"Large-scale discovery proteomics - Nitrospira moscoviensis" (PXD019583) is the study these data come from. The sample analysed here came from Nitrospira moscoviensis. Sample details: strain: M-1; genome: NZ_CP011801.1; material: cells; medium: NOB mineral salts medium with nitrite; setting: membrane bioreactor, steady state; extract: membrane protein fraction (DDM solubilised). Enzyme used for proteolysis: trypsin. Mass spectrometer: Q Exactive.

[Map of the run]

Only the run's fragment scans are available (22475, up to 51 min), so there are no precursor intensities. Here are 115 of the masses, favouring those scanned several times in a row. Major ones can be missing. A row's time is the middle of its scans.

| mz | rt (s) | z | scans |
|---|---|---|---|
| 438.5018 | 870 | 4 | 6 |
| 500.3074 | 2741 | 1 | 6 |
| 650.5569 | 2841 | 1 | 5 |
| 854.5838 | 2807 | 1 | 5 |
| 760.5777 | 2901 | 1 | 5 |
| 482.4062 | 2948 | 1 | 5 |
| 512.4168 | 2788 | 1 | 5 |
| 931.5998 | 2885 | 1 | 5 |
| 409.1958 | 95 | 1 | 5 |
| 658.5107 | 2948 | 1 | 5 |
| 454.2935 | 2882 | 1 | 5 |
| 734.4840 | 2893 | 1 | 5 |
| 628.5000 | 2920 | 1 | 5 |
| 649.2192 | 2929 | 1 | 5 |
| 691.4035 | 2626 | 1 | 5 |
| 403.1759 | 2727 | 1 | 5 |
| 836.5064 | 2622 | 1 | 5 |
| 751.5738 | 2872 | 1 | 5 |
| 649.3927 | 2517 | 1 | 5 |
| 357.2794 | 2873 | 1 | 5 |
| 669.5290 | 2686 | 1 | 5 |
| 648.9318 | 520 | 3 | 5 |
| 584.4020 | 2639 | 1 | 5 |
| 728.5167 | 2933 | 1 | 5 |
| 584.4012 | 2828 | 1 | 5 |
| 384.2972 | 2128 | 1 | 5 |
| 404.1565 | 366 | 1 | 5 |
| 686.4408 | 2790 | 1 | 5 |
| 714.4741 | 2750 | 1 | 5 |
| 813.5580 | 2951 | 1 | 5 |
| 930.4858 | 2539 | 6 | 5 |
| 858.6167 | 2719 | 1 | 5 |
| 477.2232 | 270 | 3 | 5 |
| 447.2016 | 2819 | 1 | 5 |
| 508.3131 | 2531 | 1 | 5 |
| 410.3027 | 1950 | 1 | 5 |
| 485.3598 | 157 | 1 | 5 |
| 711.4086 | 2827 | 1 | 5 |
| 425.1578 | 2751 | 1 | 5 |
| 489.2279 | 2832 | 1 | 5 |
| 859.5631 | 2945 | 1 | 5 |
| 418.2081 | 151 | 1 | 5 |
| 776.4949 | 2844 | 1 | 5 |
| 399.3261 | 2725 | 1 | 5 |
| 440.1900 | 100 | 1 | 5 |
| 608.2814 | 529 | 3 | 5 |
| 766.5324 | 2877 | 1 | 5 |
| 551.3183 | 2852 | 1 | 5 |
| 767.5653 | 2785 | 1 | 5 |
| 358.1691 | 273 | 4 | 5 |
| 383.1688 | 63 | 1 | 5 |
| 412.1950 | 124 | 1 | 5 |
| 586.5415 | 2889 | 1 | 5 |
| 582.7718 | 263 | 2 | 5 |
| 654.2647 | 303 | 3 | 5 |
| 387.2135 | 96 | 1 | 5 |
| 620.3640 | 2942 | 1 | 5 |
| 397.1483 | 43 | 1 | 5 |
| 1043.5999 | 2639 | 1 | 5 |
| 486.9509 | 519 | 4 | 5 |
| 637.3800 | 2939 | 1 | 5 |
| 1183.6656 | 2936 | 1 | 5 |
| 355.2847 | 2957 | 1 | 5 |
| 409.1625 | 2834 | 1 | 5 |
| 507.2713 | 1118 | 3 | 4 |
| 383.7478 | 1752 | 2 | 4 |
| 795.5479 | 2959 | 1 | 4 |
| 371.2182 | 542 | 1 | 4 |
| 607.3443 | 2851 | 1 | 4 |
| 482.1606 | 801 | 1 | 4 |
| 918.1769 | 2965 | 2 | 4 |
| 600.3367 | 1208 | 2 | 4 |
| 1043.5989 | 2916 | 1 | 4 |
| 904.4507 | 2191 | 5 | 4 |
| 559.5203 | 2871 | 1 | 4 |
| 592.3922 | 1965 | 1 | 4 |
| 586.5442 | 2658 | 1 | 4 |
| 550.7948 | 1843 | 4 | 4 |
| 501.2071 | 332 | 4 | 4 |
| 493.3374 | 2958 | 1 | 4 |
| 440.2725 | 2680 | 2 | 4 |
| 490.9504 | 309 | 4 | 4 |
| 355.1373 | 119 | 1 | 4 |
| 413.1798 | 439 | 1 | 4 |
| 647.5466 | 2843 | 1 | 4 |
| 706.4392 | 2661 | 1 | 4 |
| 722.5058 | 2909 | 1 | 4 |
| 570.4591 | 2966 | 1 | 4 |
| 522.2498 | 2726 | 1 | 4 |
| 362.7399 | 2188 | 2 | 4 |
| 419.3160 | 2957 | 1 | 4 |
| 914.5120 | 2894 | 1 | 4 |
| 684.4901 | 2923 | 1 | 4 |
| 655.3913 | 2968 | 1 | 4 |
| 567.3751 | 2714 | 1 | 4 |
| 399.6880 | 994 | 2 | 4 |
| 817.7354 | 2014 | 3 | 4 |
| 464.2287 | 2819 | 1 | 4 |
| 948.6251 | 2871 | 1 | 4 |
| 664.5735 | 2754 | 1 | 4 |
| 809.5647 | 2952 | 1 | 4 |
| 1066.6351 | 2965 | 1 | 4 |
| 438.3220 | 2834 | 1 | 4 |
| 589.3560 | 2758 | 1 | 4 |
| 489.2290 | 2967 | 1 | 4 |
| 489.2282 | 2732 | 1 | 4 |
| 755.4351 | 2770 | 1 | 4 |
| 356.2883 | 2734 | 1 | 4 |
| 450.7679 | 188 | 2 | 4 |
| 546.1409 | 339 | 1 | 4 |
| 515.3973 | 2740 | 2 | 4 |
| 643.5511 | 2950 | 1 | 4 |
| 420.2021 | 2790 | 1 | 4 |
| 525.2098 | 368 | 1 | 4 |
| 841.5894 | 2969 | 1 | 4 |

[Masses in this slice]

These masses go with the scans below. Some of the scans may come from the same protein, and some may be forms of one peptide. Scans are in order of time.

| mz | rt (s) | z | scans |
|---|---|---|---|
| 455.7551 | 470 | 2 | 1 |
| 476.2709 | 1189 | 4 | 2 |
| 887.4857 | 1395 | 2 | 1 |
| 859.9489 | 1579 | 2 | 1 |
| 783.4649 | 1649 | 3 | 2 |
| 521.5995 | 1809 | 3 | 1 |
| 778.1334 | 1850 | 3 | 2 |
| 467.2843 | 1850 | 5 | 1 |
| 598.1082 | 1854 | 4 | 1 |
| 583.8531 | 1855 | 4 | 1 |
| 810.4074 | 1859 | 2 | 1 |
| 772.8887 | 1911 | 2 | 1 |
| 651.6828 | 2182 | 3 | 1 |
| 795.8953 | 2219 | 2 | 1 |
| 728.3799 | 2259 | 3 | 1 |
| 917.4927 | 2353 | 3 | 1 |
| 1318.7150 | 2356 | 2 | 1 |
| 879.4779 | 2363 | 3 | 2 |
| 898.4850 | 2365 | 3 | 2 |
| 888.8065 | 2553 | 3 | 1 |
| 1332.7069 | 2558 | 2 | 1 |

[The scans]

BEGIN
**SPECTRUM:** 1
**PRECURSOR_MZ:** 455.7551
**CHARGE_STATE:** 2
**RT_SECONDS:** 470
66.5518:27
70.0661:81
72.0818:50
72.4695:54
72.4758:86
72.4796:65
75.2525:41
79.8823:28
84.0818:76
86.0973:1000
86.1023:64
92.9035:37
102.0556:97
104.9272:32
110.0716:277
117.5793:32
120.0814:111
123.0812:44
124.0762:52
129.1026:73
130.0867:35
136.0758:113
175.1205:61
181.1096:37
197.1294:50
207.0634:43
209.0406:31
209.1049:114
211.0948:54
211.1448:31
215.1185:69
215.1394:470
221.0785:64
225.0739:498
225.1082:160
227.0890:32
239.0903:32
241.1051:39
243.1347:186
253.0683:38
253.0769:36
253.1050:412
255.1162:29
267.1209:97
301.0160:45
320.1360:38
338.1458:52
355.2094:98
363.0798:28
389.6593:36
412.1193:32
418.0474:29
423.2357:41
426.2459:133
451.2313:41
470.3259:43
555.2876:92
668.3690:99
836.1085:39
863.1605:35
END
Annotated peaks: y3 = 355.2094, y4 = 426.2459, y5 = 555.2876, y6 = 668.3690, b2 = 243.1347, y1-H2O = 129.1026, y1-NH3 = 130.0867, a2 = 215.1394, internal-AH-CO = 181.1096, internal-AH = 209.1049, internal-EAH-H2O = 320.1360, internal-EAH = 338.1458, internal-IEAH = 451.2313, Imm-K-NH3 = 84.0818, Imm-L/I = 86.0973, Imm-E = 102.0556, Imm-H = 110.0716
Candidates:
#1 LEIEAHAK [good]
Source protein: Large ribosomal subunit protein bL9 (rplI, A0A0K2G6G8)

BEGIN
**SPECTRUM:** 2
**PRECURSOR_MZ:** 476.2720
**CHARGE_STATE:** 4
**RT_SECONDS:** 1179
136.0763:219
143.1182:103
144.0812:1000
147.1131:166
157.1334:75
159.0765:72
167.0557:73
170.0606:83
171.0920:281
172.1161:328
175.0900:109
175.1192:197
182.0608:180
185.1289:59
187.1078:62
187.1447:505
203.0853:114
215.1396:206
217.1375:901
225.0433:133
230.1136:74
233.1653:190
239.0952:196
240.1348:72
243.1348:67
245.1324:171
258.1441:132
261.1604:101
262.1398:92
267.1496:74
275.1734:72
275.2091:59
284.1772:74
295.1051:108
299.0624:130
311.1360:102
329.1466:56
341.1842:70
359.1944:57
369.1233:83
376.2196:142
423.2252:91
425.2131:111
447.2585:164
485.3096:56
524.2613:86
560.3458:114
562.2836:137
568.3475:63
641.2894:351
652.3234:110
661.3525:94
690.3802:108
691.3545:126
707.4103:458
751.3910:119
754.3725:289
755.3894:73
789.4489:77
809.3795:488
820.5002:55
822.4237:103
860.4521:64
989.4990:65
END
Annotated peaks: y1 = 147.1131, y2 = 262.1398, y5 = 562.2836, y6 = 661.3525, y8 = 860.4521, y9 = 989.4990, b5 = 485.3096, b6-H2O = 568.3475
Candidates:
#1 KVSAVTLTIEAQVGKDDK [good]
Source protein: Large ribosomal subunit protein bL9 (rplI, A0A0K2G6G8)

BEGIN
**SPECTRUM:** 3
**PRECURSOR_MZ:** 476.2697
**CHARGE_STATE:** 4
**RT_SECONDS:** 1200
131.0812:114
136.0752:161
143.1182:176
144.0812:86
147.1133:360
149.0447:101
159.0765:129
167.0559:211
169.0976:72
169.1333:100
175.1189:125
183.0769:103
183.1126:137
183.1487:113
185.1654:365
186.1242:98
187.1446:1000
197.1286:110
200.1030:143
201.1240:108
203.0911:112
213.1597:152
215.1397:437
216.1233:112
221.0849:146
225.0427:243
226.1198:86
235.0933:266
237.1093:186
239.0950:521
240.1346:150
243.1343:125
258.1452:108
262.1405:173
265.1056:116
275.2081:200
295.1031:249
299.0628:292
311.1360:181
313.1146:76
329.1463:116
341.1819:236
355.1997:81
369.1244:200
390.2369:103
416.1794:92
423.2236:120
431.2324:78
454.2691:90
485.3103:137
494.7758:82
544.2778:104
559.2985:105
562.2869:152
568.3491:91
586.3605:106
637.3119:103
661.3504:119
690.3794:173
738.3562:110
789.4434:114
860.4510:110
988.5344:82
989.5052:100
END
The same precursor as scan 2 and at about the same time. Recurring here: that scan's b5, y1, y2, y5, y6, y8 and y9.
Annotated peaks: y1 = 147.1133, y2 = 262.1405, y5 = 562.2869, y6 = 661.3504, y8 = 860.4510, y9 = 989.5052, b5 = 485.3103, b6 = 586.3605, y5-H2O = 544.2778, b6-H2O = 568.3491
Candidates:
#1 KVSAVTLTIEAQVGKDDK [good]
Source protein: Large ribosomal subunit protein bL9 (rplI, A0A0K2G6G8)

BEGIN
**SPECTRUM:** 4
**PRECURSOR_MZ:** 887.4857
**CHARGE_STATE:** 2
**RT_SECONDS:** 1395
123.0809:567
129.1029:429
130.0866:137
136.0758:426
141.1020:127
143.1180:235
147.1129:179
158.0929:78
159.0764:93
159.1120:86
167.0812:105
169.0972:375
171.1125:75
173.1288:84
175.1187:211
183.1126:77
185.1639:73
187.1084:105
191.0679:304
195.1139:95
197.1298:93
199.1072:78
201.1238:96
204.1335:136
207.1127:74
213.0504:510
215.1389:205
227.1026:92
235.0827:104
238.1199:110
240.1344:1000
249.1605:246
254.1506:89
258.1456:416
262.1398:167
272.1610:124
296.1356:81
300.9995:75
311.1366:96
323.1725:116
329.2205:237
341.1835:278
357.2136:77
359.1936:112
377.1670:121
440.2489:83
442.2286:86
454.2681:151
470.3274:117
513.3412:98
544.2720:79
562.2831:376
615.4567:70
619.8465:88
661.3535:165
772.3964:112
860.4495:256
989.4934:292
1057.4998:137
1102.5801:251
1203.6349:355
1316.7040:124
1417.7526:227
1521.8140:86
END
Relative to scan 3, this peptide measures about 128.09 Da lighter. The peaks in common include that scan's y1, y2, y5, y6, y8 and y9. Moved by the same mass: that scan's b5 to 357.2136 (b4 here).
Annotated peaks: y1 = 147.1129, y2 = 262.1398, y3 = 377.1670, y5 = 562.2831, y6 = 661.3535, y8 = 860.4495, y9 = 989.4934, y10 = 1102.5801, y11 = 1203.6349, y12 = 1316.7040, y13 = 1417.7526, b2 = 187.1084, b3 = 258.1456, b4 = 357.2136, y1-H2O = 129.1029, y1-NH3 = 130.0866, y5-H2O = 544.2720, b2-H2O = 169.0972, b3-H2O = 240.1344, b5-H2O = 440.2489, a2 = 159.1120, a4 = 329.2205, internal-AV-CO = 143.1180, internal-SA = 159.0764, internal-AV = 171.1125, internal-VT-CO = 173.1288, internal-VT-H2O = 183.1126, internal-TL-H2O = 197.1298, internal-VT = 201.1238, internal-TL = 215.1389, internal-AVT-H2O = 254.1506, internal-AVT = 272.1610, internal-SAVT = 359.1936, internal-IEAQ = 442.2286
Candidates:
#1 VSAVTLTIEAQVGKDDK [firm]
Source protein: Large ribosomal subunit protein bL9 (rplI, A0A0K2G6G8)

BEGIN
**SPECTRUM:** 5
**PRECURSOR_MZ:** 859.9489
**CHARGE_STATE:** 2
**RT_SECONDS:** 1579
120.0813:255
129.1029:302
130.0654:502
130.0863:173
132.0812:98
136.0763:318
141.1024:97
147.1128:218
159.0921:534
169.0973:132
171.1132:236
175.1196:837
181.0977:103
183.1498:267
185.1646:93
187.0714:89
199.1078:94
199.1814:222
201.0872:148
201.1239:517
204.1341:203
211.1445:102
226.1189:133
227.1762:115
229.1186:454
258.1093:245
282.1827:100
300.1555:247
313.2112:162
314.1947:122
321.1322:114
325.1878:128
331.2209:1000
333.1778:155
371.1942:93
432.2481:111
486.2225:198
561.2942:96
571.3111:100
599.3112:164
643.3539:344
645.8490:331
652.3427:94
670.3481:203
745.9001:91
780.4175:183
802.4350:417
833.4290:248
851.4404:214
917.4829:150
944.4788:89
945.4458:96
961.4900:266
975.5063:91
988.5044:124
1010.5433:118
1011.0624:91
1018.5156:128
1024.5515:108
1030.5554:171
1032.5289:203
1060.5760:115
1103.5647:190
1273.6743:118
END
Annotated peaks: y1 = 175.1196, y2 = 331.2209, y12 2+ = 645.8490, y14 2+ = 745.9001, y15 2+ = 802.4350, b2 = 229.1186, b3 = 300.1555, b5 = 486.2225, b6 = 599.3112, b7 = 670.3481, y2-H2O = 313.2112, y2-NH3 = 314.1947, y7-NH3 = 833.4290, y8-NH3 = 961.4900, y9-NH3 = 1032.5289, y10-NH3 = 1103.5647, y12-NH3 = 1273.6743, b7-H2O = 652.3427, a2 = 201.1239, a6 = 571.3111, p-NH3 2+ = 851.4404, internal-GL = 171.1132, internal-EG = 187.0714, internal-AE = 201.0872, internal-AEG = 258.1093, internal-IAEG = 371.1942, Imm-F = 120.0813
Candidates:
#1 DIAEGLAAQGFTVDRR [firm]
Source protein: Large ribosomal subunit protein bL9 (rplI, A0A0K2G6G8)

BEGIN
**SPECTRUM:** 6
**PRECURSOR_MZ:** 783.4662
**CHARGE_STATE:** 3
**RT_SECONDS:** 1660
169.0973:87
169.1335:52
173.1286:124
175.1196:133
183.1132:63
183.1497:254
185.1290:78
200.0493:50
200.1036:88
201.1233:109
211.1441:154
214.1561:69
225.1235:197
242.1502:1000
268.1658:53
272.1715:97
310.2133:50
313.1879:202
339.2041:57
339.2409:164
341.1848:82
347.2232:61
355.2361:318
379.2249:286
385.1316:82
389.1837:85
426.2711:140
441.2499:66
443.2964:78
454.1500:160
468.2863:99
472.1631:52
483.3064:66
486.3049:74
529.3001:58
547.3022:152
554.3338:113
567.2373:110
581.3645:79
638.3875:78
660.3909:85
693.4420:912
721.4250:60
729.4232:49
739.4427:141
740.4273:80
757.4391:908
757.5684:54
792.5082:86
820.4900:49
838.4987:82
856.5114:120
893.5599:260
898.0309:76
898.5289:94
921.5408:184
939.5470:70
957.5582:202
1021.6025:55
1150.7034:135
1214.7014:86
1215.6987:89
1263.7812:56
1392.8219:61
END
Annotated peaks: y1 = 175.1196, y2 = 272.1715, y4 = 547.3022, y5 = 660.3909, y6 = 757.4391, y6 2+ = 379.2249, y7 = 856.5114, y8 = 957.5582, y11 = 1214.7014, y16 2+ = 898.0309, b2 = 242.1502, b3 = 355.2361, b4 = 426.2711, b5 = 554.3338, b9 = 1021.6025, y4-CH4SO = 483.3064, y6-CH4SO = 693.4420, y6-CH4SO 2+ = 347.2232, y7-CH4SO = 792.5082, y8-CH4SO = 893.5599, y8-H2O = 939.5470, y11-CH4SO = 1150.7034, y12-CH4SO = 1263.7812, y13-CH4SO = 1392.8219, b2-NH3 = 225.1235, a2 = 214.1561, internal-TV-CO = 173.1286, internal-TV-H2O = 183.1132, internal-PI-CO = 183.1497, internal-LA = 185.1290, internal-AQ = 200.1036, internal-TV = 201.1233, internal-PI = 211.1441, internal-VPI = 310.2133, internal-QLA = 313.1879, internal-QPI = 339.2041, internal-PIK = 339.2409, internal-QLAQ = 441.2499, internal-PIKE = 468.2863, internal-PIKEL = 581.3645, internal-PIKELG = 638.3875, y16 2+ M+1 = 898.5289, y11 M+1 = 1215.6987
Candidates:
#1 IQLAQPIKELGTVTVPIKM(+15.99)PR [firm]
Source protein: Large ribosomal subunit protein bL9 (rplI, A0A0K2G6G8)

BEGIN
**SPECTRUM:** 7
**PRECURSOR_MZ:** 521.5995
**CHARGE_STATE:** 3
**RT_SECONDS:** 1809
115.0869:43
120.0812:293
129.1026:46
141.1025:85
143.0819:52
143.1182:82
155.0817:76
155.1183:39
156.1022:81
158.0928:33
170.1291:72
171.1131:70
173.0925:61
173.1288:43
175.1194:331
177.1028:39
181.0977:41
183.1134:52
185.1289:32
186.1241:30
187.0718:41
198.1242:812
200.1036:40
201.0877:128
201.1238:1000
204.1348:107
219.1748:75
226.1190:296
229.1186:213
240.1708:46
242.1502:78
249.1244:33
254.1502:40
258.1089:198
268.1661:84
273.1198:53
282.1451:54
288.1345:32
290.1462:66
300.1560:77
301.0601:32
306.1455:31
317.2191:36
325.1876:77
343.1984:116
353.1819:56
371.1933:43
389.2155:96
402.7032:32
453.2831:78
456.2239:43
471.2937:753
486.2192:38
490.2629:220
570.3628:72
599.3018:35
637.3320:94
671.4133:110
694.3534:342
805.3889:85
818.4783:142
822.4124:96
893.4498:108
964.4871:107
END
Compared with scan 5, this peptide measures about 156.11 Da lighter. The peaks in common include scan 5's b2, b3, b5, b6 and y1.
Annotated peaks: y1 = 175.1194, y2 = 290.1462, y3 = 389.2155, y4 = 490.2629, y5 = 637.3320, y6 = 694.3534, y7 = 822.4124, y8 = 893.4498, y9 = 964.4871, b2 = 229.1186, b3 = 300.1560, b5 = 486.2192, b6 = 599.3018, y1-NH3 = 158.0928, y2-NH3 = 273.1198, y7-NH3 = 805.3889, y7-H2O 2+ = 402.7032, b3-H2O = 282.1451, a2 = 201.1238, internal-AA-CO = 115.0869, internal-AA = 143.0819, internal-GL-CO = 143.1182, internal-GL = 171.1131, internal-AE-CO = 173.0925, internal-IA = 185.1289, internal-EG = 187.0718, internal-AQ = 200.1036, internal-AE = 201.0877, internal-GLA = 242.1502, internal-FT = 249.1244, internal-AEG = 258.1089, internal-GFT-H2O = 288.1345, internal-GFT = 306.1455, internal-IAEG = 371.1933, Imm-F = 120.0812
Candidates:
#1 DIAEGLAAQGFTVDR [firm]
Source protein: Large ribosomal subunit protein bL9 (rplI, A0A0K2G6G8)

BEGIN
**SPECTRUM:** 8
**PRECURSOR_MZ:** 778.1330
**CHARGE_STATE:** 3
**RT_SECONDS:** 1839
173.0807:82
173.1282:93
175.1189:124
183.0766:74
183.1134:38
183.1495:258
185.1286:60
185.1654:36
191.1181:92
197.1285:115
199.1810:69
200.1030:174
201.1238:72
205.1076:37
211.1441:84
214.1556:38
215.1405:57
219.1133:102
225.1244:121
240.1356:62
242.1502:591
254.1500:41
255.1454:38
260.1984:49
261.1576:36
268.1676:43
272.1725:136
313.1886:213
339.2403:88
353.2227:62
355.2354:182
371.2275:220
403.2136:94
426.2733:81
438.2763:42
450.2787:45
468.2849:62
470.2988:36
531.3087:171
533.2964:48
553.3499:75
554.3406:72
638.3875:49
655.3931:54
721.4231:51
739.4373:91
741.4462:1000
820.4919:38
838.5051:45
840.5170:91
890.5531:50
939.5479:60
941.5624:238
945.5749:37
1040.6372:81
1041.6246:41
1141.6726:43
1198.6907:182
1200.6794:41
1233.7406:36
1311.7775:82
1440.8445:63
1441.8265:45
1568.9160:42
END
Relative to scan 6, this peptide measures about 16.00 Da lighter. The peaks in common include scan 6's b2, b3, b4, b5, y1 and y2. Moved by the same mass, divided by the ion's charge: scan 6's y4 to 531.3087, y6 to 741.4462, y6 2+ to 371.2275, y7 to 840.5170, y8 to 941.5624.
Annotated peaks: y1 = 175.1189, y2 = 272.1725, y3 = 403.2136, y4 = 531.3087, y6 = 741.4462, y6 2+ = 371.2275, y7 = 840.5170, y8 = 941.5624, y9 = 1040.6372, y10 = 1141.6726, y11 = 1198.6907, y12 = 1311.7775, y13 = 1440.8445, y14 = 1568.9160, b2 = 242.1502, b3 = 355.2354, b4 = 426.2733, b5 = 554.3406, y2-NH3 = 255.1454, b2-NH3 = 225.1244, b8-NH3 2+ = 438.2763, a2 = 214.1556, internal-TV-CO = 173.1282, internal-TV-H2O = 183.1134, internal-PI-CO = 183.1495, internal-LA = 185.1286, internal-VP = 197.1285, internal-AQ = 200.1030, internal-TV = 201.1238, internal-PI = 211.1441, internal-QLA = 313.1886, internal-PIK = 339.2403, internal-PIKE = 468.2849, internal-PIKELG = 638.3875
Candidates:
#1 IQLAQPIKELGTVTVPIKMPR [firm]
Source protein: Large ribosomal subunit protein bL9 (rplI, A0A0K2G6G8)

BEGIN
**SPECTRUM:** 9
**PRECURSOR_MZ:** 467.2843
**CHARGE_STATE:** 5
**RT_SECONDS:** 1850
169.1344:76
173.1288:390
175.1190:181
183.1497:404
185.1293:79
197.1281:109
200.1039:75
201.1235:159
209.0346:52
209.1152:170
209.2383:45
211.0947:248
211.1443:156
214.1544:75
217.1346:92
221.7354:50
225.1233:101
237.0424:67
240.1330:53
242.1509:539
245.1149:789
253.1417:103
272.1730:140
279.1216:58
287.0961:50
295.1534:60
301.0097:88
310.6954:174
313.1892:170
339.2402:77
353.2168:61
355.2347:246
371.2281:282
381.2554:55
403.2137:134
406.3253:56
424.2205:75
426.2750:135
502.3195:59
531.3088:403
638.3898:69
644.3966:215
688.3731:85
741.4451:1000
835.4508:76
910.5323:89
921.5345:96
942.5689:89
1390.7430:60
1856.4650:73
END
Same neutral mass as scan 8, at another charge and at about the same time. The peaks in common include that scan's b3, b4, y1, y2, y3, y4, y6 and y6 2+.
Annotated peaks: y1 = 175.1190, y2 = 272.1730, y3 = 403.2137, y4 = 531.3088, y5 = 644.3966, y6 = 741.4451, y6 2+ = 371.2281, b2 = 242.1509, b3 = 355.2347, b4 = 426.2750, b2-NH3 = 225.1233, a2 = 214.1544, internal-VP-CO = 169.1344, internal-TV-CO = 173.1288, internal-PI-CO = 183.1497, internal-LA = 185.1293, internal-VP = 197.1281, internal-AQ = 200.1039, internal-TV = 201.1235, internal-PI = 211.1443, internal-QLA = 313.1892, internal-PIK = 339.2402, internal-PIKELG = 638.3898
Candidates:
#1 IQLAQPIKELGTVTVPIKMPR [good]
Source protein: Large ribosomal subunit protein bL9 (rplI, A0A0K2G6G8)

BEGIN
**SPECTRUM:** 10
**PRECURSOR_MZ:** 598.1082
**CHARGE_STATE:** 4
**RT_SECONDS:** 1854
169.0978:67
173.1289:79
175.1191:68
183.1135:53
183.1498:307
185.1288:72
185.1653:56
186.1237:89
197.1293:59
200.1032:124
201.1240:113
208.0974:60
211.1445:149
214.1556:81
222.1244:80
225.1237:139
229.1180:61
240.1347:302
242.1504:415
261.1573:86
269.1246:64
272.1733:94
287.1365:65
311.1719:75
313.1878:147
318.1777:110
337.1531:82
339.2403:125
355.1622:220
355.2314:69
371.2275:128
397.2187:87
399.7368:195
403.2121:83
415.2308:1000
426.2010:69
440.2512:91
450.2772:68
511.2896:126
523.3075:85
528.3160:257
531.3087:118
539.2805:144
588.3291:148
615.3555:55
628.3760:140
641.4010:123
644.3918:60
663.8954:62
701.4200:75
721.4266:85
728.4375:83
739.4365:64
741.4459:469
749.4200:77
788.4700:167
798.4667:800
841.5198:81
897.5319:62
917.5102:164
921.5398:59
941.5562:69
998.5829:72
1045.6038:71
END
Compared with scan 9, this peptide measures about 57.02 Da heavier. Recurring here: that scan's b2, b3, y1, y2 and y3. Moved by the same mass, divided by the ion's charge: scan 9's y4 to 588.3291, y5 to 701.4200, y6 to 798.4667, y6 2+ to 399.7368.
Annotated peaks: y1 = 175.1191, y2 = 272.1733, y3 = 403.2121, y4 = 588.3291, y5 = 701.4200, y6 = 798.4667, y6 2+ = 399.7368, y7 = 897.5319, y8 = 998.5829, y13 2+ = 749.4200, b2 = 242.1504, b3 = 355.2314, b2-NH3 = 225.1237, a2 = 214.1556, internal-QLA = 313.1878, internal-PIK = 339.2403, internal-IKE = 371.2275
Candidates:
#1 IQLAQPIKELGTVTVPIK(+57.02)MPR [fair]
Source protein: Large ribosomal subunit protein bL9 (rplI, A0A0K2G6G8), if the peptide is right

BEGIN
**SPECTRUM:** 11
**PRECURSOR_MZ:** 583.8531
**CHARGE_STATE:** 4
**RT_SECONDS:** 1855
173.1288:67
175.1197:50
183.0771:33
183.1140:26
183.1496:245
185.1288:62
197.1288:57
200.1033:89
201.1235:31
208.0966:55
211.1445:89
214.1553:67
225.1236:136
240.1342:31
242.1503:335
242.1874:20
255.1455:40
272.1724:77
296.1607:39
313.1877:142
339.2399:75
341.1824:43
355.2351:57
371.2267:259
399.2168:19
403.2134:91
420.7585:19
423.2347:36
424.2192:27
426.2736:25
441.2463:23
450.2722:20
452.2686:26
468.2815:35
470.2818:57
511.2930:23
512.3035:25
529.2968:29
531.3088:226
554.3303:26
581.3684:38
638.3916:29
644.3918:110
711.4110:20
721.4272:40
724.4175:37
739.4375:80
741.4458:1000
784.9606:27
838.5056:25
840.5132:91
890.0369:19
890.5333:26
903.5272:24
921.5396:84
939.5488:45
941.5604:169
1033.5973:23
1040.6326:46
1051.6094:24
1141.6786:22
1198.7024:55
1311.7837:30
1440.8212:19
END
The same neutral mass as scan 9, in a different charge state and at about the same time. Recurring here: scan 9's b4, y1, y2, y3, y4, y5, y6 and y6 2+.
Annotated peaks: y1 = 175.1197, y2 = 272.1724, y3 = 403.2134, y4 = 531.3088, y5 = 644.3918, y6 = 741.4458, y6 2+ = 371.2267, y7 = 840.5132, y7 2+ = 420.7585, y8 = 941.5604, y9 = 1040.6326, y10 = 1141.6786, y11 = 1198.7024, y12 = 1311.7837, y13 = 1440.8212, y14 2+ = 784.9606, y16 2+ = 890.0369, b2 = 242.1503, b3 = 355.2351, b4 = 426.2736, b5 = 554.3303, y2-NH3 = 255.1455, y6-NH3 = 724.4175, y9-NH3 2+ = 512.3035, b2-NH3 = 225.1236, a2 = 214.1553, internal-TV-CO = 173.1288, internal-TV-H2O = 183.1140, internal-PI-CO = 183.1496, internal-LA = 185.1288, internal-VP = 197.1288, internal-AQ = 200.1033, internal-TV = 201.1235, internal-PI = 211.1445, internal-IK = 242.1874, internal-QLA = 313.1877, internal-PIK = 339.2399, internal-QLAQ = 441.2463, internal-PIKE = 468.2815, internal-PIKM = 470.2818, internal-PIKEL = 581.3684, internal-PIKELG = 638.3916, y16 2+ M+1 = 890.5333
Candidates:
#1 IQLAQPIKELGTVTVPIKMPR [firm]
Source protein: Large ribosomal subunit protein bL9 (rplI, A0A0K2G6G8)

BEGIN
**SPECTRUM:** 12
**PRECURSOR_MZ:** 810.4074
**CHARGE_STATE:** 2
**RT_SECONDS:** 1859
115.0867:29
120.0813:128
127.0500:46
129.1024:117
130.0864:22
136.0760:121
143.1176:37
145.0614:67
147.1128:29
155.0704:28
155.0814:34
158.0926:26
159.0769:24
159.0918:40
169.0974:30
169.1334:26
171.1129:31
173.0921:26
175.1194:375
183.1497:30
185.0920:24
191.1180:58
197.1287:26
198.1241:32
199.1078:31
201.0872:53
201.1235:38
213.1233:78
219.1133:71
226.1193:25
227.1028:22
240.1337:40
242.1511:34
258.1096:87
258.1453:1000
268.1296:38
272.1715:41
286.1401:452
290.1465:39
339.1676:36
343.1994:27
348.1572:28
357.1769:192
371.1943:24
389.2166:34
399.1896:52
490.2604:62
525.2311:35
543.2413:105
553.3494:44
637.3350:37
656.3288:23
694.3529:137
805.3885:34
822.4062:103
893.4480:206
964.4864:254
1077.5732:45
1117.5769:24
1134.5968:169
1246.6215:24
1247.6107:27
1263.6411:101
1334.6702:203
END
Annotated peaks: y1 = 175.1194, y2 = 290.1465, y3 = 389.2166, y4 = 490.2604, y5 = 637.3350, y6 = 694.3529, y7 = 822.4062, y8 = 893.4480, y9 = 964.4864, y10 = 1077.5732, y11 = 1134.5968, y12 = 1263.6411, y13 = 1334.6702, b2 = 286.1401, b3 = 357.1769, b5 = 543.2413, b6 = 656.3288, y1-NH3 = 158.0926, y7-NH3 = 805.3885, y11-NH3 = 1117.5769, y12-NH3 = 1246.6215, b2-H2O = 268.1296, b3-H2O = 339.1676, b5-H2O = 525.2311, a1 = 145.0614, a2 = 258.1453, internal-GL-CO = 143.1176, internal-GL = 171.1129, internal-AE-CO = 173.0921, internal-AE = 201.0872, internal-TV = 201.1235, internal-GLA = 242.1511, internal-AEG = 258.1096, internal-IAEG = 371.1943, Imm-F = 120.0813
Candidates:
#1 (+57.02)-DIAEGLAAQGFTVDR [speculative]
#2 D(+57.02)IAEGLAAQGFTVDR [speculative]
Positional isomers that this scan does not fully resolve.
Source protein: Large ribosomal subunit protein bL9 (rplI, A0A0K2G6G8), if the peptide is right

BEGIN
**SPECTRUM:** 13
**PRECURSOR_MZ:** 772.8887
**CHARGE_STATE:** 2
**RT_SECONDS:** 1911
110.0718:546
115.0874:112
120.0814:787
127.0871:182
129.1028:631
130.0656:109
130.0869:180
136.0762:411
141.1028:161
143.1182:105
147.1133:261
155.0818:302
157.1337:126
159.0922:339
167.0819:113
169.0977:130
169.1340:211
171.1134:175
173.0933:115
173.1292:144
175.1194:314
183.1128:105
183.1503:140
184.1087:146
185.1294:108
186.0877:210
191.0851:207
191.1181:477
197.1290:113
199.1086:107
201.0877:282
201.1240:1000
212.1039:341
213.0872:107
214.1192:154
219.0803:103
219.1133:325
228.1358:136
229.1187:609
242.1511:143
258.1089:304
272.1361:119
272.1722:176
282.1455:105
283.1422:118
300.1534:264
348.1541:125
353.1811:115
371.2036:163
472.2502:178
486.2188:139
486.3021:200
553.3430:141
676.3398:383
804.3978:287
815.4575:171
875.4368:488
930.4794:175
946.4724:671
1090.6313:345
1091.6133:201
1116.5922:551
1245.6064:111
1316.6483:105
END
Compared with scan 7, this peptide measures about 18.01 Da lighter. Shared peaks include scan 7's b2, b3, b5 and y1. Shifted by that mass: scan 7's y2 to 272.1361, y3 to 371.2036, y4 to 472.2502, y6 to 676.3398, y7 to 804.3978.
Annotated peaks: y1 = 175.1194, y2 = 272.1361, y3 = 371.2036, y4 = 472.2502, y6 = 676.3398, y7 = 804.3978, y8 = 875.4368, y9 = 946.4724, y11 = 1116.5922, y12 = 1245.6064, y13 = 1316.6483, b2 = 229.1187, b3 = 300.1534, b5 = 486.2188, b3-H2O = 282.1455, a2 = 201.1240, internal-GLA = 242.1511, internal-AEG = 258.1089, Imm-F = 120.0814
Candidates:
#1 DIAEGLAAQGFTVD(-18.01)R [good]
Source protein: Large ribosomal subunit protein bL9 (rplI, A0A0K2G6G8)

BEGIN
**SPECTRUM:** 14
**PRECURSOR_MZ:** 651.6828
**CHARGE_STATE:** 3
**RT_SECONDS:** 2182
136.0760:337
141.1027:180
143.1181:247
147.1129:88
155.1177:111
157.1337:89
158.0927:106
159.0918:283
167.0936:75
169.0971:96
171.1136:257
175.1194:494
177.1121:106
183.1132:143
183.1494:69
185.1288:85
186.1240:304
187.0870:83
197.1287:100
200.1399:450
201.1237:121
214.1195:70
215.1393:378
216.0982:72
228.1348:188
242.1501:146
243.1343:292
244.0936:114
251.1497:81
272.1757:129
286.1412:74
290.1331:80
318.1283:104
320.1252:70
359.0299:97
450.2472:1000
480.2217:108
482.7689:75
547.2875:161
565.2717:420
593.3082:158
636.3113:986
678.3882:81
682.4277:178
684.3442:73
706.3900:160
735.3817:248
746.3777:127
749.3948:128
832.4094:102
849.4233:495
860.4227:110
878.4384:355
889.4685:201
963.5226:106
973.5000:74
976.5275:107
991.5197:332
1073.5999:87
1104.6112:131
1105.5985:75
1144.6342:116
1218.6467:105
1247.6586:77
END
Annotated peaks: y1 = 175.1194, y4 = 450.2472, y5 = 565.2717, y6 = 636.3113, y7 = 735.3817, y8 = 849.4233, y14 2+ = 749.3948, b2 = 243.1343, b6 = 593.3082, b7 = 706.3900, b9 = 878.4384, b10 = 991.5197, b11 = 1104.6112, b12 = 1218.6467, y1-NH3 = 158.0927, b9-H2O = 860.4227, a2 = 215.1393, a10 = 963.5226, internal-LG-CO = 143.1181, internal-LG = 171.1136, internal-NV-CO = 186.1240, internal-IN-CO = 200.1399, internal-NV = 214.1195, internal-IN = 228.1348, internal-ADG = 244.0936, internal-HL = 251.1497, internal-EGV = 286.1412, internal-DGF = 320.1252
Candidates:
#1 LEGVGHLGDLINVADGFAR [firm]
Source protein: Large ribosomal subunit protein bL9 (rplI, A0A0K2G6G8)

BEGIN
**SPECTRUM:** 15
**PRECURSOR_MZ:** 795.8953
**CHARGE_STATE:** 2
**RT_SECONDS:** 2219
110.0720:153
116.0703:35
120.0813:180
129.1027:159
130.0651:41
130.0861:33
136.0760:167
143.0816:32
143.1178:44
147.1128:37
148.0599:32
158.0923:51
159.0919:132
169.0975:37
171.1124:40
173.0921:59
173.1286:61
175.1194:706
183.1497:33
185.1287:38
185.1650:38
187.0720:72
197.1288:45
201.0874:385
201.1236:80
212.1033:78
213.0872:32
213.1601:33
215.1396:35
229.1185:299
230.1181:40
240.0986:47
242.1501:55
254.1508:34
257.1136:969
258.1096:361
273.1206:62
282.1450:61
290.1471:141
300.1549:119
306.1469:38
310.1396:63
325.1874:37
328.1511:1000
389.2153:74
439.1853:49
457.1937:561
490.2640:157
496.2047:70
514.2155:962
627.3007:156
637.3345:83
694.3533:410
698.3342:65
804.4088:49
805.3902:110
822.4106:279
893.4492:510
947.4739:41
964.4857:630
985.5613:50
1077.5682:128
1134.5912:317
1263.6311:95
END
Against scan 7, this peptide measures about 28.00 Da heavier. Recurring here: scan 7's y2, y3, y4, y5, y6, y7, y8 and y9. Moved by the same mass: scan 7's b2 to 257.1136, b3 to 328.1511, b5 to 514.2155, b6 to 627.3007.
Annotated peaks: y1 = 175.1194, y2 = 290.1471, y3 = 389.2153, y4 = 490.2640, y5 = 637.3345, y6 = 694.3533, y7 = 822.4106, y8 = 893.4492, y9 = 964.4857, y10 = 1077.5682, y11 = 1134.5912, y12 = 1263.6311, b2 = 257.1136, b3 = 328.1511, b4 = 457.1937, b5 = 514.2155, b6 = 627.3007, b7 = 698.3342, y1-NH3 = 158.0923, y2-NH3 = 273.1206, y7-H2O = 804.4088, y7-NH3 = 805.3902, b3-H2O = 310.1396, b4-H2O = 439.1853, b5-H2O = 496.2047, a2 = 229.1185, a3 = 300.1549, internal-AA = 143.0816, internal-GL-CO = 143.1178, internal-GL = 171.1124, internal-AE-CO = 173.0921, internal-TV-CO = 173.1286, internal-IA = 185.1287, internal-EG = 187.0720, internal-AE = 201.0874, internal-TV = 201.1236, internal-AEG-H2O = 240.0986, internal-GLA = 242.1501, internal-AEG = 258.1096, internal-GFT = 306.1469, Imm-F = 120.0813
Candidates:
#1 (+27.99)-DIAEGLAAQGFTVDR [good]
Source protein: Large ribosomal subunit protein bL9 (rplI, A0A0K2G6G8)

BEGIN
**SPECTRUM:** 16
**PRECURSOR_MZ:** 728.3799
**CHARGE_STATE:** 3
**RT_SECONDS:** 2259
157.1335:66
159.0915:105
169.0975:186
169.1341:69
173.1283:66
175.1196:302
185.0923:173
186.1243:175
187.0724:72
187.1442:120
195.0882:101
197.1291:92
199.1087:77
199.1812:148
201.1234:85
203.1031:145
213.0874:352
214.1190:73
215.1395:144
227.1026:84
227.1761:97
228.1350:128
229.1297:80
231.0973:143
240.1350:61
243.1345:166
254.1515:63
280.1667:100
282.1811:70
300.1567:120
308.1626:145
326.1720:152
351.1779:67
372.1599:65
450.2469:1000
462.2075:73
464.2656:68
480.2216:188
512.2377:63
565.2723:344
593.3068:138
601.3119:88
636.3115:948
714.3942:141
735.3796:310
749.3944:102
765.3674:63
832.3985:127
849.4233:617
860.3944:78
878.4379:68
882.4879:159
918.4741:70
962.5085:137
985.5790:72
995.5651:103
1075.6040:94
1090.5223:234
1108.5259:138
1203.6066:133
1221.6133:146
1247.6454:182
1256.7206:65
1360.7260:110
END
Relative to scan 14, this peptide measures about 230.09 Da heavier. Shared peaks include scan 14's y1, y4, y5, y6, y7, y8 and y14 2+. Shifted by that mass: that scan's b9 to 1108.5259 (b11 here), b10 to 1221.6133 (b12 here).
Annotated peaks: y1 = 175.1196, y4 = 450.2469, y5 = 565.2723, y6 = 636.3115, y7 = 735.3796, y8 = 849.4233, y9 = 962.5085, y12 = 1247.6454, y13 = 1360.7260, y14 2+ = 749.3944, b2 = 231.0973, b11 = 1108.5259, b12 = 1221.6133, y2-NH3 = 229.1297, y8-NH3 = 832.3985, b2-H2O = 213.0874, b3-H2O = 326.1720, b5-H2O = 512.2377, b9-H2O = 918.4741, b11-H2O = 1090.5223, b12-H2O = 1203.6066, a2 = 203.1031, internal-NV-CO = 186.1243, internal-EG = 187.0724, internal-TL-CO = 187.1442, internal-GH = 195.0882, internal-TL-H2O = 197.1291, internal-LI-CO = 199.1812, internal-NV = 214.1190, internal-TL = 215.1395, internal-LI = 227.1761, internal-IN = 228.1350, internal-LE = 243.1345, internal-LEG = 300.1567, internal-GVGH = 351.1779
Candidates:
#1 ETLEGVGHLGDLINVADGFAR [firm]
Source protein: Large ribosomal subunit protein bL9 (rplI, A0A0K2G6G8)

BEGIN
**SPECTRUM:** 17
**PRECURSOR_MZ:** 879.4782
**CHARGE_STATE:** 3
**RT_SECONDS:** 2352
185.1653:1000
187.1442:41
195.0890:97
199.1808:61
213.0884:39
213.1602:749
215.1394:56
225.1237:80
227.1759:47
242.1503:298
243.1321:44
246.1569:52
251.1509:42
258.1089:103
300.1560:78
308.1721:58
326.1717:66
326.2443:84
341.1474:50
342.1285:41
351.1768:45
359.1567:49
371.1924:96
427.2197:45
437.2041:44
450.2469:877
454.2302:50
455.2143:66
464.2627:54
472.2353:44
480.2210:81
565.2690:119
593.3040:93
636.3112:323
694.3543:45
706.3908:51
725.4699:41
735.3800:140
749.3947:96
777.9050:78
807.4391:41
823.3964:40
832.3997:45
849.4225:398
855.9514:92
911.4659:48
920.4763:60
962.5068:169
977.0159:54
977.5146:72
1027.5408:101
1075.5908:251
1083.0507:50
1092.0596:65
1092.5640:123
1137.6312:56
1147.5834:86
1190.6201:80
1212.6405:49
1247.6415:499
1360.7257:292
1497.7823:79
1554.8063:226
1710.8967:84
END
Against scan 16, this peptide measures about 453.29 Da heavier. Shared peaks include that scan's y5, y6, y7, y8, y9, y12, y13 and y14 2+.
Annotated peaks: y2 = 246.1569, y4 = 450.2469, y5 = 565.2690, y6 = 636.3112, y7 = 735.3800, y8 = 849.4225, y9 = 962.5068, y10 = 1075.5908, y11 = 1190.6201, y12 = 1247.6415, y13 = 1360.7257, y14 = 1497.7823, y14 2+ = 749.3947, y15 = 1554.8063, y15 2+ = 777.9050, y17 = 1710.8967, y17 2+ = 855.9514, y18 2+ = 920.4763, y19 2+ = 977.0159, y20 2+ = 1027.5408, y21 2+ = 1092.0596, y23 2+ = 1212.6405, b2 = 213.1602, b3 = 326.2443, y8-NH3 = 832.3997, y18-H2O 2+ = 911.4659, y21-H2O 2+ = 1083.0507, y22-NH3 2+ = 1147.5834, a2 = 185.1653, internal-TL-CO = 187.1442, internal-GH = 195.0890, internal-IL-CO = 199.1808, internal-TL = 215.1394, internal-LE-H2O = 225.1237, internal-IL = 227.1759, internal-LQ = 242.1503, internal-LE = 243.1321, internal-HL = 251.1509, internal-QE = 258.1089, internal-LEG = 300.1560, internal-GHL = 308.1721, internal-QET-H2O = 341.1474, internal-GVGH = 351.1768, internal-QET = 359.1567, internal-LQE = 371.1924, y19 2+ M+1 = 977.5146, y21 2+ M+1 = 1092.5640
Candidates:
#1 VILQETLEGVGHLGDLINVADGFAR [firm]
Source protein: Large ribosomal subunit protein bL9 (rplI, A0A0K2G6G8)

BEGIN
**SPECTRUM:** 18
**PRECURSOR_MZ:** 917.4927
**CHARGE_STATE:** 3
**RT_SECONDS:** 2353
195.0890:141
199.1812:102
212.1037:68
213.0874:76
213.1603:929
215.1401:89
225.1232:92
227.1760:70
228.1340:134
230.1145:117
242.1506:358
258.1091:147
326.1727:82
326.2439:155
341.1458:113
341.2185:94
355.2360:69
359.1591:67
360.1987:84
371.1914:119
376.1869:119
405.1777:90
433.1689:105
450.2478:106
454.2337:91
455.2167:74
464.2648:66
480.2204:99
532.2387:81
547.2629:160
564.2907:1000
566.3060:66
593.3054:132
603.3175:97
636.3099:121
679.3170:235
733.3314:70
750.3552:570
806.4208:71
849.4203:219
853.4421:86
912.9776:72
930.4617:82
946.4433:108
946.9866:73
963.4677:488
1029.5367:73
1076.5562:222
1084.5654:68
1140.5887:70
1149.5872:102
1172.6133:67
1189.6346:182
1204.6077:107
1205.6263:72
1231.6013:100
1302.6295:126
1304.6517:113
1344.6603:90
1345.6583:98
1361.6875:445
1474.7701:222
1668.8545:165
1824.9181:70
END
Relative to scan 17, this peptide measures about 114.04 Da heavier. The peaks in common include scan 17's b2 and b3. Shifted by that mass: that scan's y2 to 360.1987 (y3 here), y4 to 564.2907 (y5 here), y5 to 679.3170 (y6 here), y6 to 750.3552 (y7 here), y7 to 849.4203 (y8 here).
Annotated peaks: y3 = 360.1987, y5 = 564.2907, y6 = 679.3170, y7 = 750.3552, y8 = 849.4203, y9 = 963.4677, y10 = 1076.5562, y11 = 1189.6346, y12 = 1304.6517, y13 = 1361.6875, y14 = 1474.7701, y15 2+ = 806.4208, y16 = 1668.8545, y18 = 1824.9181, y18 2+ = 912.9776, y21 2+ = 1084.5654, b2 = 213.1603, b3 = 326.2439, y5-NH3 = 547.2629, y7-NH3 = 733.3314, y9-NH3 = 946.4433, y11-NH3 = 1172.6133, y13-NH3 = 1344.6603, y22-NH3 2+ = 1140.5887, y23-NH3 2+ = 1204.6077, internal-GH = 195.0890, internal-IL-CO = 199.1812, internal-TL = 215.1401, internal-IL = 227.1760, internal-IN = 228.1340, internal-QE-CO = 230.1145, internal-LQ = 242.1506, internal-QE = 258.1091, internal-QET-H2O = 341.1458, internal-LIN = 341.2185, internal-ILQ = 355.2360, internal-QET = 359.1591, internal-LQE = 371.1914, y13-NH3 M+1 = 1345.6583
Candidates:
#1 VILQETLEGVGHLGDLINVADGFARN [firm]
Source protein: Large ribosomal subunit protein bL9 (rplI, A0A0K2G6G8)

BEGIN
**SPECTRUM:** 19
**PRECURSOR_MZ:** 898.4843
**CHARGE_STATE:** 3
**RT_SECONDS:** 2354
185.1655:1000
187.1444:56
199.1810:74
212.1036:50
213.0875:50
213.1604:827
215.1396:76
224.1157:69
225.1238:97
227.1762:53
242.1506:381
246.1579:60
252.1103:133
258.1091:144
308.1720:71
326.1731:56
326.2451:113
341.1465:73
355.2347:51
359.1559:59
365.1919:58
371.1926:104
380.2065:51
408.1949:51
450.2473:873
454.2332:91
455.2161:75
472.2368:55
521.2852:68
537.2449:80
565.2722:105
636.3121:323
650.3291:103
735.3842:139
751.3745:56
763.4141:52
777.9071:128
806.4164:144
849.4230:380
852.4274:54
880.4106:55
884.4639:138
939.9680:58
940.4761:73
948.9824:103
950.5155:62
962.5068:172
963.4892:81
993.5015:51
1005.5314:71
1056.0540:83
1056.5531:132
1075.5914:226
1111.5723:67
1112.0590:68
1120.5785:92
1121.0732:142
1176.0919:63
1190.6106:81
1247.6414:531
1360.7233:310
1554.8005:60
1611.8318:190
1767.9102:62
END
Relative to scan 17, this peptide measures about 57.02 Da heavier. Shared peaks include scan 17's y6, y7, y8, y9, y10, y11, y12 and y13. Shifted by that mass, divided by the ion's charge: scan 17's y14 to 1554.8005, y14 2+ to 777.9071, y15 to 1611.8318, y15 2+ to 806.4164, y17 to 1767.9102.
Annotated peaks: y2 = 246.1579, y4 = 450.2473, y5 = 565.2722, y6 = 636.3121, y7 = 735.3842, y8 = 849.4230, y9 = 962.5068, y10 = 1075.5914, y11 = 1190.6106, y12 = 1247.6414, y13 = 1360.7233, y14 = 1554.8005, y14 2+ = 777.9071, y15 = 1611.8318, y15 2+ = 806.4164, y17 = 1767.9102, y17 2+ = 884.4639, y18 2+ = 948.9824, y19 2+ = 1005.5314, y20 2+ = 1056.0540, y21 2+ = 1120.5785, b2 = 213.1604, b3 = 326.2451, y18-H2O 2+ = 939.9680, y18-NH3 2+ = 940.4761, y21-H2O 2+ = 1111.5723, y21-NH3 2+ = 1112.0590, y22-NH3 2+ = 1176.0919, a2 = 185.1655, internal-TL-CO = 187.1444, internal-IL-CO = 199.1810, internal-TL = 215.1396, internal-GH(+57.02)-CO = 224.1157, internal-IL = 227.1762, internal-LQ = 242.1506, internal-GH(+57.02) = 252.1103, internal-QE = 258.1091, internal-H(+57.02)L = 308.1720, internal-QET-H2O = 341.1465, internal-ILQ = 355.2347, internal-QET = 359.1559, internal-GH(+57.02)L = 365.1919, internal-LQE = 371.1926, y20 2+ M+1 = 1056.5531, y21 2+ M+1 = 1121.0732
Candidates:
#1 VILQETLEGVGH(+57.02)LGDLINVADGFAR [good]
Source protein: Large ribosomal subunit protein bL9 (rplI, A0A0K2G6G8)

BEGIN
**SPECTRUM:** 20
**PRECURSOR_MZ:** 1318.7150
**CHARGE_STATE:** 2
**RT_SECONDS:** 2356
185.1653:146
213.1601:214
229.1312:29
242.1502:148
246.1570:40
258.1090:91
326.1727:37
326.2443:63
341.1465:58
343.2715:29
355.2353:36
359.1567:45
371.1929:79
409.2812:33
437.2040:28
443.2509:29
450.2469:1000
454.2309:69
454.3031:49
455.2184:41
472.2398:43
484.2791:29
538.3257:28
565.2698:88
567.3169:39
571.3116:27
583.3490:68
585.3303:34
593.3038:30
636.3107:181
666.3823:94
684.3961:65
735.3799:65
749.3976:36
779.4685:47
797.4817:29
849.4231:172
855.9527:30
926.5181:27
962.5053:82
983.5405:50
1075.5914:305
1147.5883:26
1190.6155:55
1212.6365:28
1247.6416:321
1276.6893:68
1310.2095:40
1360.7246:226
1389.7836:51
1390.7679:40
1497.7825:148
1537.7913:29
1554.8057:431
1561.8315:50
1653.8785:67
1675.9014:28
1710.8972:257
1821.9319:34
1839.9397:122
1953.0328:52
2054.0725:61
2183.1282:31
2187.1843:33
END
Same neutral mass as scan 17, in a different charge state and at about the same time. The peaks in common include that scan's y12, y13, y14, y14 2+, y15, y17, y17 2+ and y23 2+.
Annotated peaks: y2 = 246.1570, y4 = 450.2469, y5 = 565.2698, y6 = 636.3107, y7 = 735.3799, y8 = 849.4231, y9 = 962.5053, y10 = 1075.5914, y11 = 1190.6155, y12 = 1247.6416, y13 = 1360.7246, y14 = 1497.7825, y14 2+ = 749.3976, y15 = 1554.8057, y16 = 1653.8785, y17 = 1710.8972, y17 2+ = 855.9527, y18 = 1839.9397, y19 = 1953.0328, y20 = 2054.0725, y21 = 2183.1282, y23 2+ = 1212.6365, b2 = 213.1601, b3 = 326.2443, b4 = 454.3031, b5 = 583.3490, b6 = 684.3961, b7 = 797.4817, b8 = 926.5181, b9 = 983.5405, b12 = 1276.6893, b13 = 1389.7836, b15 = 1561.8315, b21 = 2187.1843, y2-NH3 = 229.1312, y15-NH3 = 1537.7913, y18-H2O = 1821.9319, y22-NH3 2+ = 1147.5883, b6-H2O = 666.3823, b7-H2O = 779.4685, a2 = 185.1653, p-NH3 2+ = 1310.2095, internal-LQ = 242.1502, internal-QE = 258.1090, internal-QET-H2O = 341.1465, internal-ILQ = 355.2353, internal-QET = 359.1567, internal-LQE = 371.1929, internal-LQET = 472.2398, internal-ILQE = 484.2791
Candidates:
#1 VILQETLEGVGHLGDLINVADGFAR [firm]
Source protein: Large ribosomal subunit protein bL9 (rplI, A0A0K2G6G8)

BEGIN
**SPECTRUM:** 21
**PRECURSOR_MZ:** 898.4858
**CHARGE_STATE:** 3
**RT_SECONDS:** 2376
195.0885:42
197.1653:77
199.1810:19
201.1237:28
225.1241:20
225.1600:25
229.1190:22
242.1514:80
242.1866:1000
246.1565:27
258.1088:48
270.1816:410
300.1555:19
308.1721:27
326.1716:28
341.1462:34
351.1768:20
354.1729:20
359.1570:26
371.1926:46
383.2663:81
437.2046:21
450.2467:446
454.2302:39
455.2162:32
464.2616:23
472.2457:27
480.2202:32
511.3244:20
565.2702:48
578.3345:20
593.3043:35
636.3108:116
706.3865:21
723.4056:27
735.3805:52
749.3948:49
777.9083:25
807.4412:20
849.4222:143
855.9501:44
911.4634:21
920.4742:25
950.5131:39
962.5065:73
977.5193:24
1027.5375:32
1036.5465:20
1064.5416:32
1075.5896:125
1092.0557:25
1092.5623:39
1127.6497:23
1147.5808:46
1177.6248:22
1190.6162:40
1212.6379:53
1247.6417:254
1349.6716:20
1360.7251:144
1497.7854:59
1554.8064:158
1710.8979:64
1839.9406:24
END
Same precursor as scan 19 and at about the same time. A modification may sit on another residue here, which would move the fragments between the two sites. Recurring here: that scan's y6, y7, y8, y9, y10, y11, y12 and y13.
Annotated peaks: y2 = 246.1565, y4 = 450.2467, y5 = 565.2702, y6 = 636.3108, y7 = 735.3805, y8 = 849.4222, y9 = 962.5065, y10 = 1075.5896, y11 = 1190.6162, y12 = 1247.6417, y13 = 1360.7251, y14 = 1497.7854, y14 2+ = 749.3948, y15 = 1554.8064, y15 2+ = 777.9083, y17 = 1710.8979, y17 2+ = 855.9501, y18 = 1839.9406, y18 2+ = 920.4742, y20 2+ = 1027.5375, y21 2+ = 1092.0557, y23 2+ = 1212.6379, b2 = 270.1816, b3 = 383.2663, b4 = 511.3244, y18-H2O 2+ = 911.4634, y22-NH3 2+ = 1147.5808, b6-H2O = 723.4056, a2 = 242.1866, internal-GH = 195.0885, internal-DL-CO = 201.1237, internal-DL = 229.1190, internal-LQ = 242.1514, internal-QE = 258.1088, internal-LEG = 300.1555, internal-GHL = 308.1721, internal-QET-H2O = 341.1462, internal-GVGH = 351.1768, internal-QET = 359.1570, internal-LQE = 371.1926, y21 2+ M+1 = 1092.5623
Candidates:
#1 (+57.02)-VILQETLEGVGHLGDLINVADGFAR [fair]
Source protein: Large ribosomal subunit protein bL9 (rplI, A0A0K2G6G8), if the peptide is right

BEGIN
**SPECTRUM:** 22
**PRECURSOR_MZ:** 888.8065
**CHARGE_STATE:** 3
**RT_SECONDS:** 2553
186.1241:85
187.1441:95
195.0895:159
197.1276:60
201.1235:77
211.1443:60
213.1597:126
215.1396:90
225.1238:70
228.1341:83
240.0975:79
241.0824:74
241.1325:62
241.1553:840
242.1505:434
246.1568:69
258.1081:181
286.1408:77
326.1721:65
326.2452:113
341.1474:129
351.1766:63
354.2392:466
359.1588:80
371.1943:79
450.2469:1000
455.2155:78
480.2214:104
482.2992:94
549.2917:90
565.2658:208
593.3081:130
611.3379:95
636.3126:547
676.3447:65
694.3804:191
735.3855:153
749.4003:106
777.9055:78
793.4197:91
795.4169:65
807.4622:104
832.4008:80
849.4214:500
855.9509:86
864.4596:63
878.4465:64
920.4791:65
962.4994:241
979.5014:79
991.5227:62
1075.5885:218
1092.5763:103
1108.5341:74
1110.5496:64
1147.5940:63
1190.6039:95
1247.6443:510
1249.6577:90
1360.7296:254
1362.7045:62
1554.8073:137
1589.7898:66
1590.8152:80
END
Relative to scan 20, this peptide measures about 27.98 Da heavier. Recurring here: scan 20's y9, y10, y11, y12, y13, y14 2+, y15 and y17 2+. Shifted by that mass: scan 20's b5 to 611.3379.
Annotated peaks: y2 = 246.1568, y4 = 450.2469, y5 = 565.2658, y6 = 636.3126, y7 = 735.3855, y8 = 849.4214, y9 = 962.4994, y10 = 1075.5885, y11 = 1190.6039, y12 = 1247.6443, y13 = 1360.7296, y14 2+ = 749.4003, y15 = 1554.8073, y15 2+ = 777.9055, y17 2+ = 855.9509, y18 2+ = 920.4791, b2 = 241.1553, b3 = 354.2392, b4 = 482.2992, b5 = 611.3379, b15 2+ = 795.4169, y8-NH3 = 832.4008, y22-NH3 2+ = 1147.5940, b6-H2O = 694.3804, b7-H2O = 807.4622, b10-H2O = 1092.5763, a2 = 213.1597, a3 = 326.2452, internal-TL-CO = 187.1441, internal-GH = 195.0895, internal-TL-H2O = 197.1276, internal-TL = 215.1396, internal-IN = 228.1341, internal-QE-H2O = 240.0975, internal-LQ = 242.1505, internal-QE = 258.1081, internal-EGV = 286.1408, internal-QET-H2O = 341.1474, internal-GVGH = 351.1766, internal-QET = 359.1588, internal-LQE = 371.1943
Candidates:
#1 (+27.99)-VILQETLEGVGHLGDLINVADGFAR [good]
Source protein: Large ribosomal subunit protein bL9 (rplI, A0A0K2G6G8)

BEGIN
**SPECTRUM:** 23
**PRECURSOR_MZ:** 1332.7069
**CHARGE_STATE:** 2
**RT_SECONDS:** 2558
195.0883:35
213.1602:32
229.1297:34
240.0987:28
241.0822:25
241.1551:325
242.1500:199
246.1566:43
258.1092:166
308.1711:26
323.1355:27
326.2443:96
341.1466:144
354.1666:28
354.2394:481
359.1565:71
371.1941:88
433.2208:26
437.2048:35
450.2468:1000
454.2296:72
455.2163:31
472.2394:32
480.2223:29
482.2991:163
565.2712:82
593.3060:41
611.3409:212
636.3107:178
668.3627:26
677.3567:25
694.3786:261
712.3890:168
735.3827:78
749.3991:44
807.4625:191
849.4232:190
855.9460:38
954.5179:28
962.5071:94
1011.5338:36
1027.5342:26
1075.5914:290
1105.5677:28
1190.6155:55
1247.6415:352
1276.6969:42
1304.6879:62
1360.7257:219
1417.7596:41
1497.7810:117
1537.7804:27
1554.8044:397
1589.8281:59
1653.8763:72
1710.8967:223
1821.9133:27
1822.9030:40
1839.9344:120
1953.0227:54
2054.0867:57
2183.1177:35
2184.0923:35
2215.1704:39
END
Same neutral mass as scan 22, at another charge and at about the same time. The peaks in common include that scan's y9, y10, y11, y12, y13, y14 2+, y15 and y17 2+.
Annotated peaks: y2 = 246.1566, y4 = 450.2468, y5 = 565.2712, y6 = 636.3107, y7 = 735.3827, y8 = 849.4232, y9 = 962.5071, y10 = 1075.5914, y11 = 1190.6155, y12 = 1247.6415, y13 = 1360.7257, y14 = 1497.7810, y14 2+ = 749.3991, y15 = 1554.8044, y16 = 1653.8763, y17 = 1710.8967, y17 2+ = 855.9460, y18 = 1839.9344, y19 = 1953.0227, y20 = 2054.0867, y20 2+ = 1027.5342, y21 = 2183.1177, b2 = 241.1551, b3 = 354.2394, b4 = 482.2991, b5 = 611.3409, b6 = 712.3890, b8 = 954.5179, b9 = 1011.5338, b12 = 1304.6879, b13 = 1417.7596, b15 = 1589.8281, b21 = 2215.1704, y2-NH3 = 229.1297, y4-NH3 = 433.2208, y15-NH3 = 1537.7804, y18-H2O = 1821.9133, y18-NH3 = 1822.9030, b6-H2O = 694.3786, b7-H2O = 807.4625, a2 = 213.1602, a3 = 326.2443, a12 = 1276.6969, internal-GH = 195.0883, internal-QE-H2O = 240.0987, internal-LQ = 242.1500, internal-QE = 258.1092, internal-GHL = 308.1711, internal-QET-H2O = 341.1466, internal-QET = 359.1565, internal-LQE = 371.1941, internal-LQET = 472.2394
Candidates:
#1 (+27.99)-VILQETLEGVGHLGDLINVADGFAR [good]
Source protein: Large ribosomal subunit protein bL9 (rplI, A0A0K2G6G8)

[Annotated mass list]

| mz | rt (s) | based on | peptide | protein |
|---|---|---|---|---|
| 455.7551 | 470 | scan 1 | LEIEAHAK | rplI |
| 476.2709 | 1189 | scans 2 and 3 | KVSAVTLTIEAQVGKDDK | rplI |
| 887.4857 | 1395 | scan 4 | VSAVTLTIEAQVGKDDK | rplI |
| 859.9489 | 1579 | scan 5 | DIAEGLAAQGFTVDRR | rplI |
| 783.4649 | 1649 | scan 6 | IQLAQPIKELGTVTVPIKM(+15.99)PR | rplI |
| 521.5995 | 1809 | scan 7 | DIAEGLAAQGFTVDR | rplI |
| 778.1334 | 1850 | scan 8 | IQLAQPIKELGTVTVPIKMPR | rplI |
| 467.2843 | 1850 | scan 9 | IQLAQPIKELGTVTVPIKMPR | rplI |
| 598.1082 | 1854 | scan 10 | IQLAQPIKELGTVTVPIK(+57.02)MPR (uncertain) | rplI, if the peptide is right |
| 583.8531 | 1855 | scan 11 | IQLAQPIKELGTVTVPIKMPR | rplI |
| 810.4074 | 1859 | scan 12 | (+57.02)-DIAEGLAAQGFTVDR (only a guess) | rplI, if the peptide is right |
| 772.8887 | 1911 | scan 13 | DIAEGLAAQGFTVD(-18.01)R | rplI |
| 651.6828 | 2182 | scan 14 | LEGVGHLGDLINVADGFAR | rplI |
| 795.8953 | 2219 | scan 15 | (+27.99)-DIAEGLAAQGFTVDR | rplI |
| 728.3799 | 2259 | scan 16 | ETLEGVGHLGDLINVADGFAR | rplI |
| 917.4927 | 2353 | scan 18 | VILQETLEGVGHLGDLINVADGFARN | rplI |
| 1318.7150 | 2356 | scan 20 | VILQETLEGVGHLGDLINVADGFAR | rplI |
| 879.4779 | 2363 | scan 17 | VILQETLEGVGHLGDLINVADGFAR | rplI |
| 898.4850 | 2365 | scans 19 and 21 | VILQETLEGVGH(+57.02)LGDLINVADGFAR | rplI |
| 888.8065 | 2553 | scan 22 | (+27.99)-VILQETLEGVGHLGDLINVADGFAR | rplI |
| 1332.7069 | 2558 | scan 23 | (+27.99)-VILQETLEGVGHLGDLINVADGFAR | rplI |

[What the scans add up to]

- Scans 1, 2, 3, 4, 5, 6, 7, 8, 9, 11, 13, 14, 15, 16, 17, 18, 19, 20, 22 and 23: 10 peptides of Large ribosomal subunit protein bL9 (rplI, A0A0K2G6G8). These scans cover residues 3-28, 63-88, 97-112 and 114-134 of its 158 residues. Scans 10, 12 and 21 may belong here too.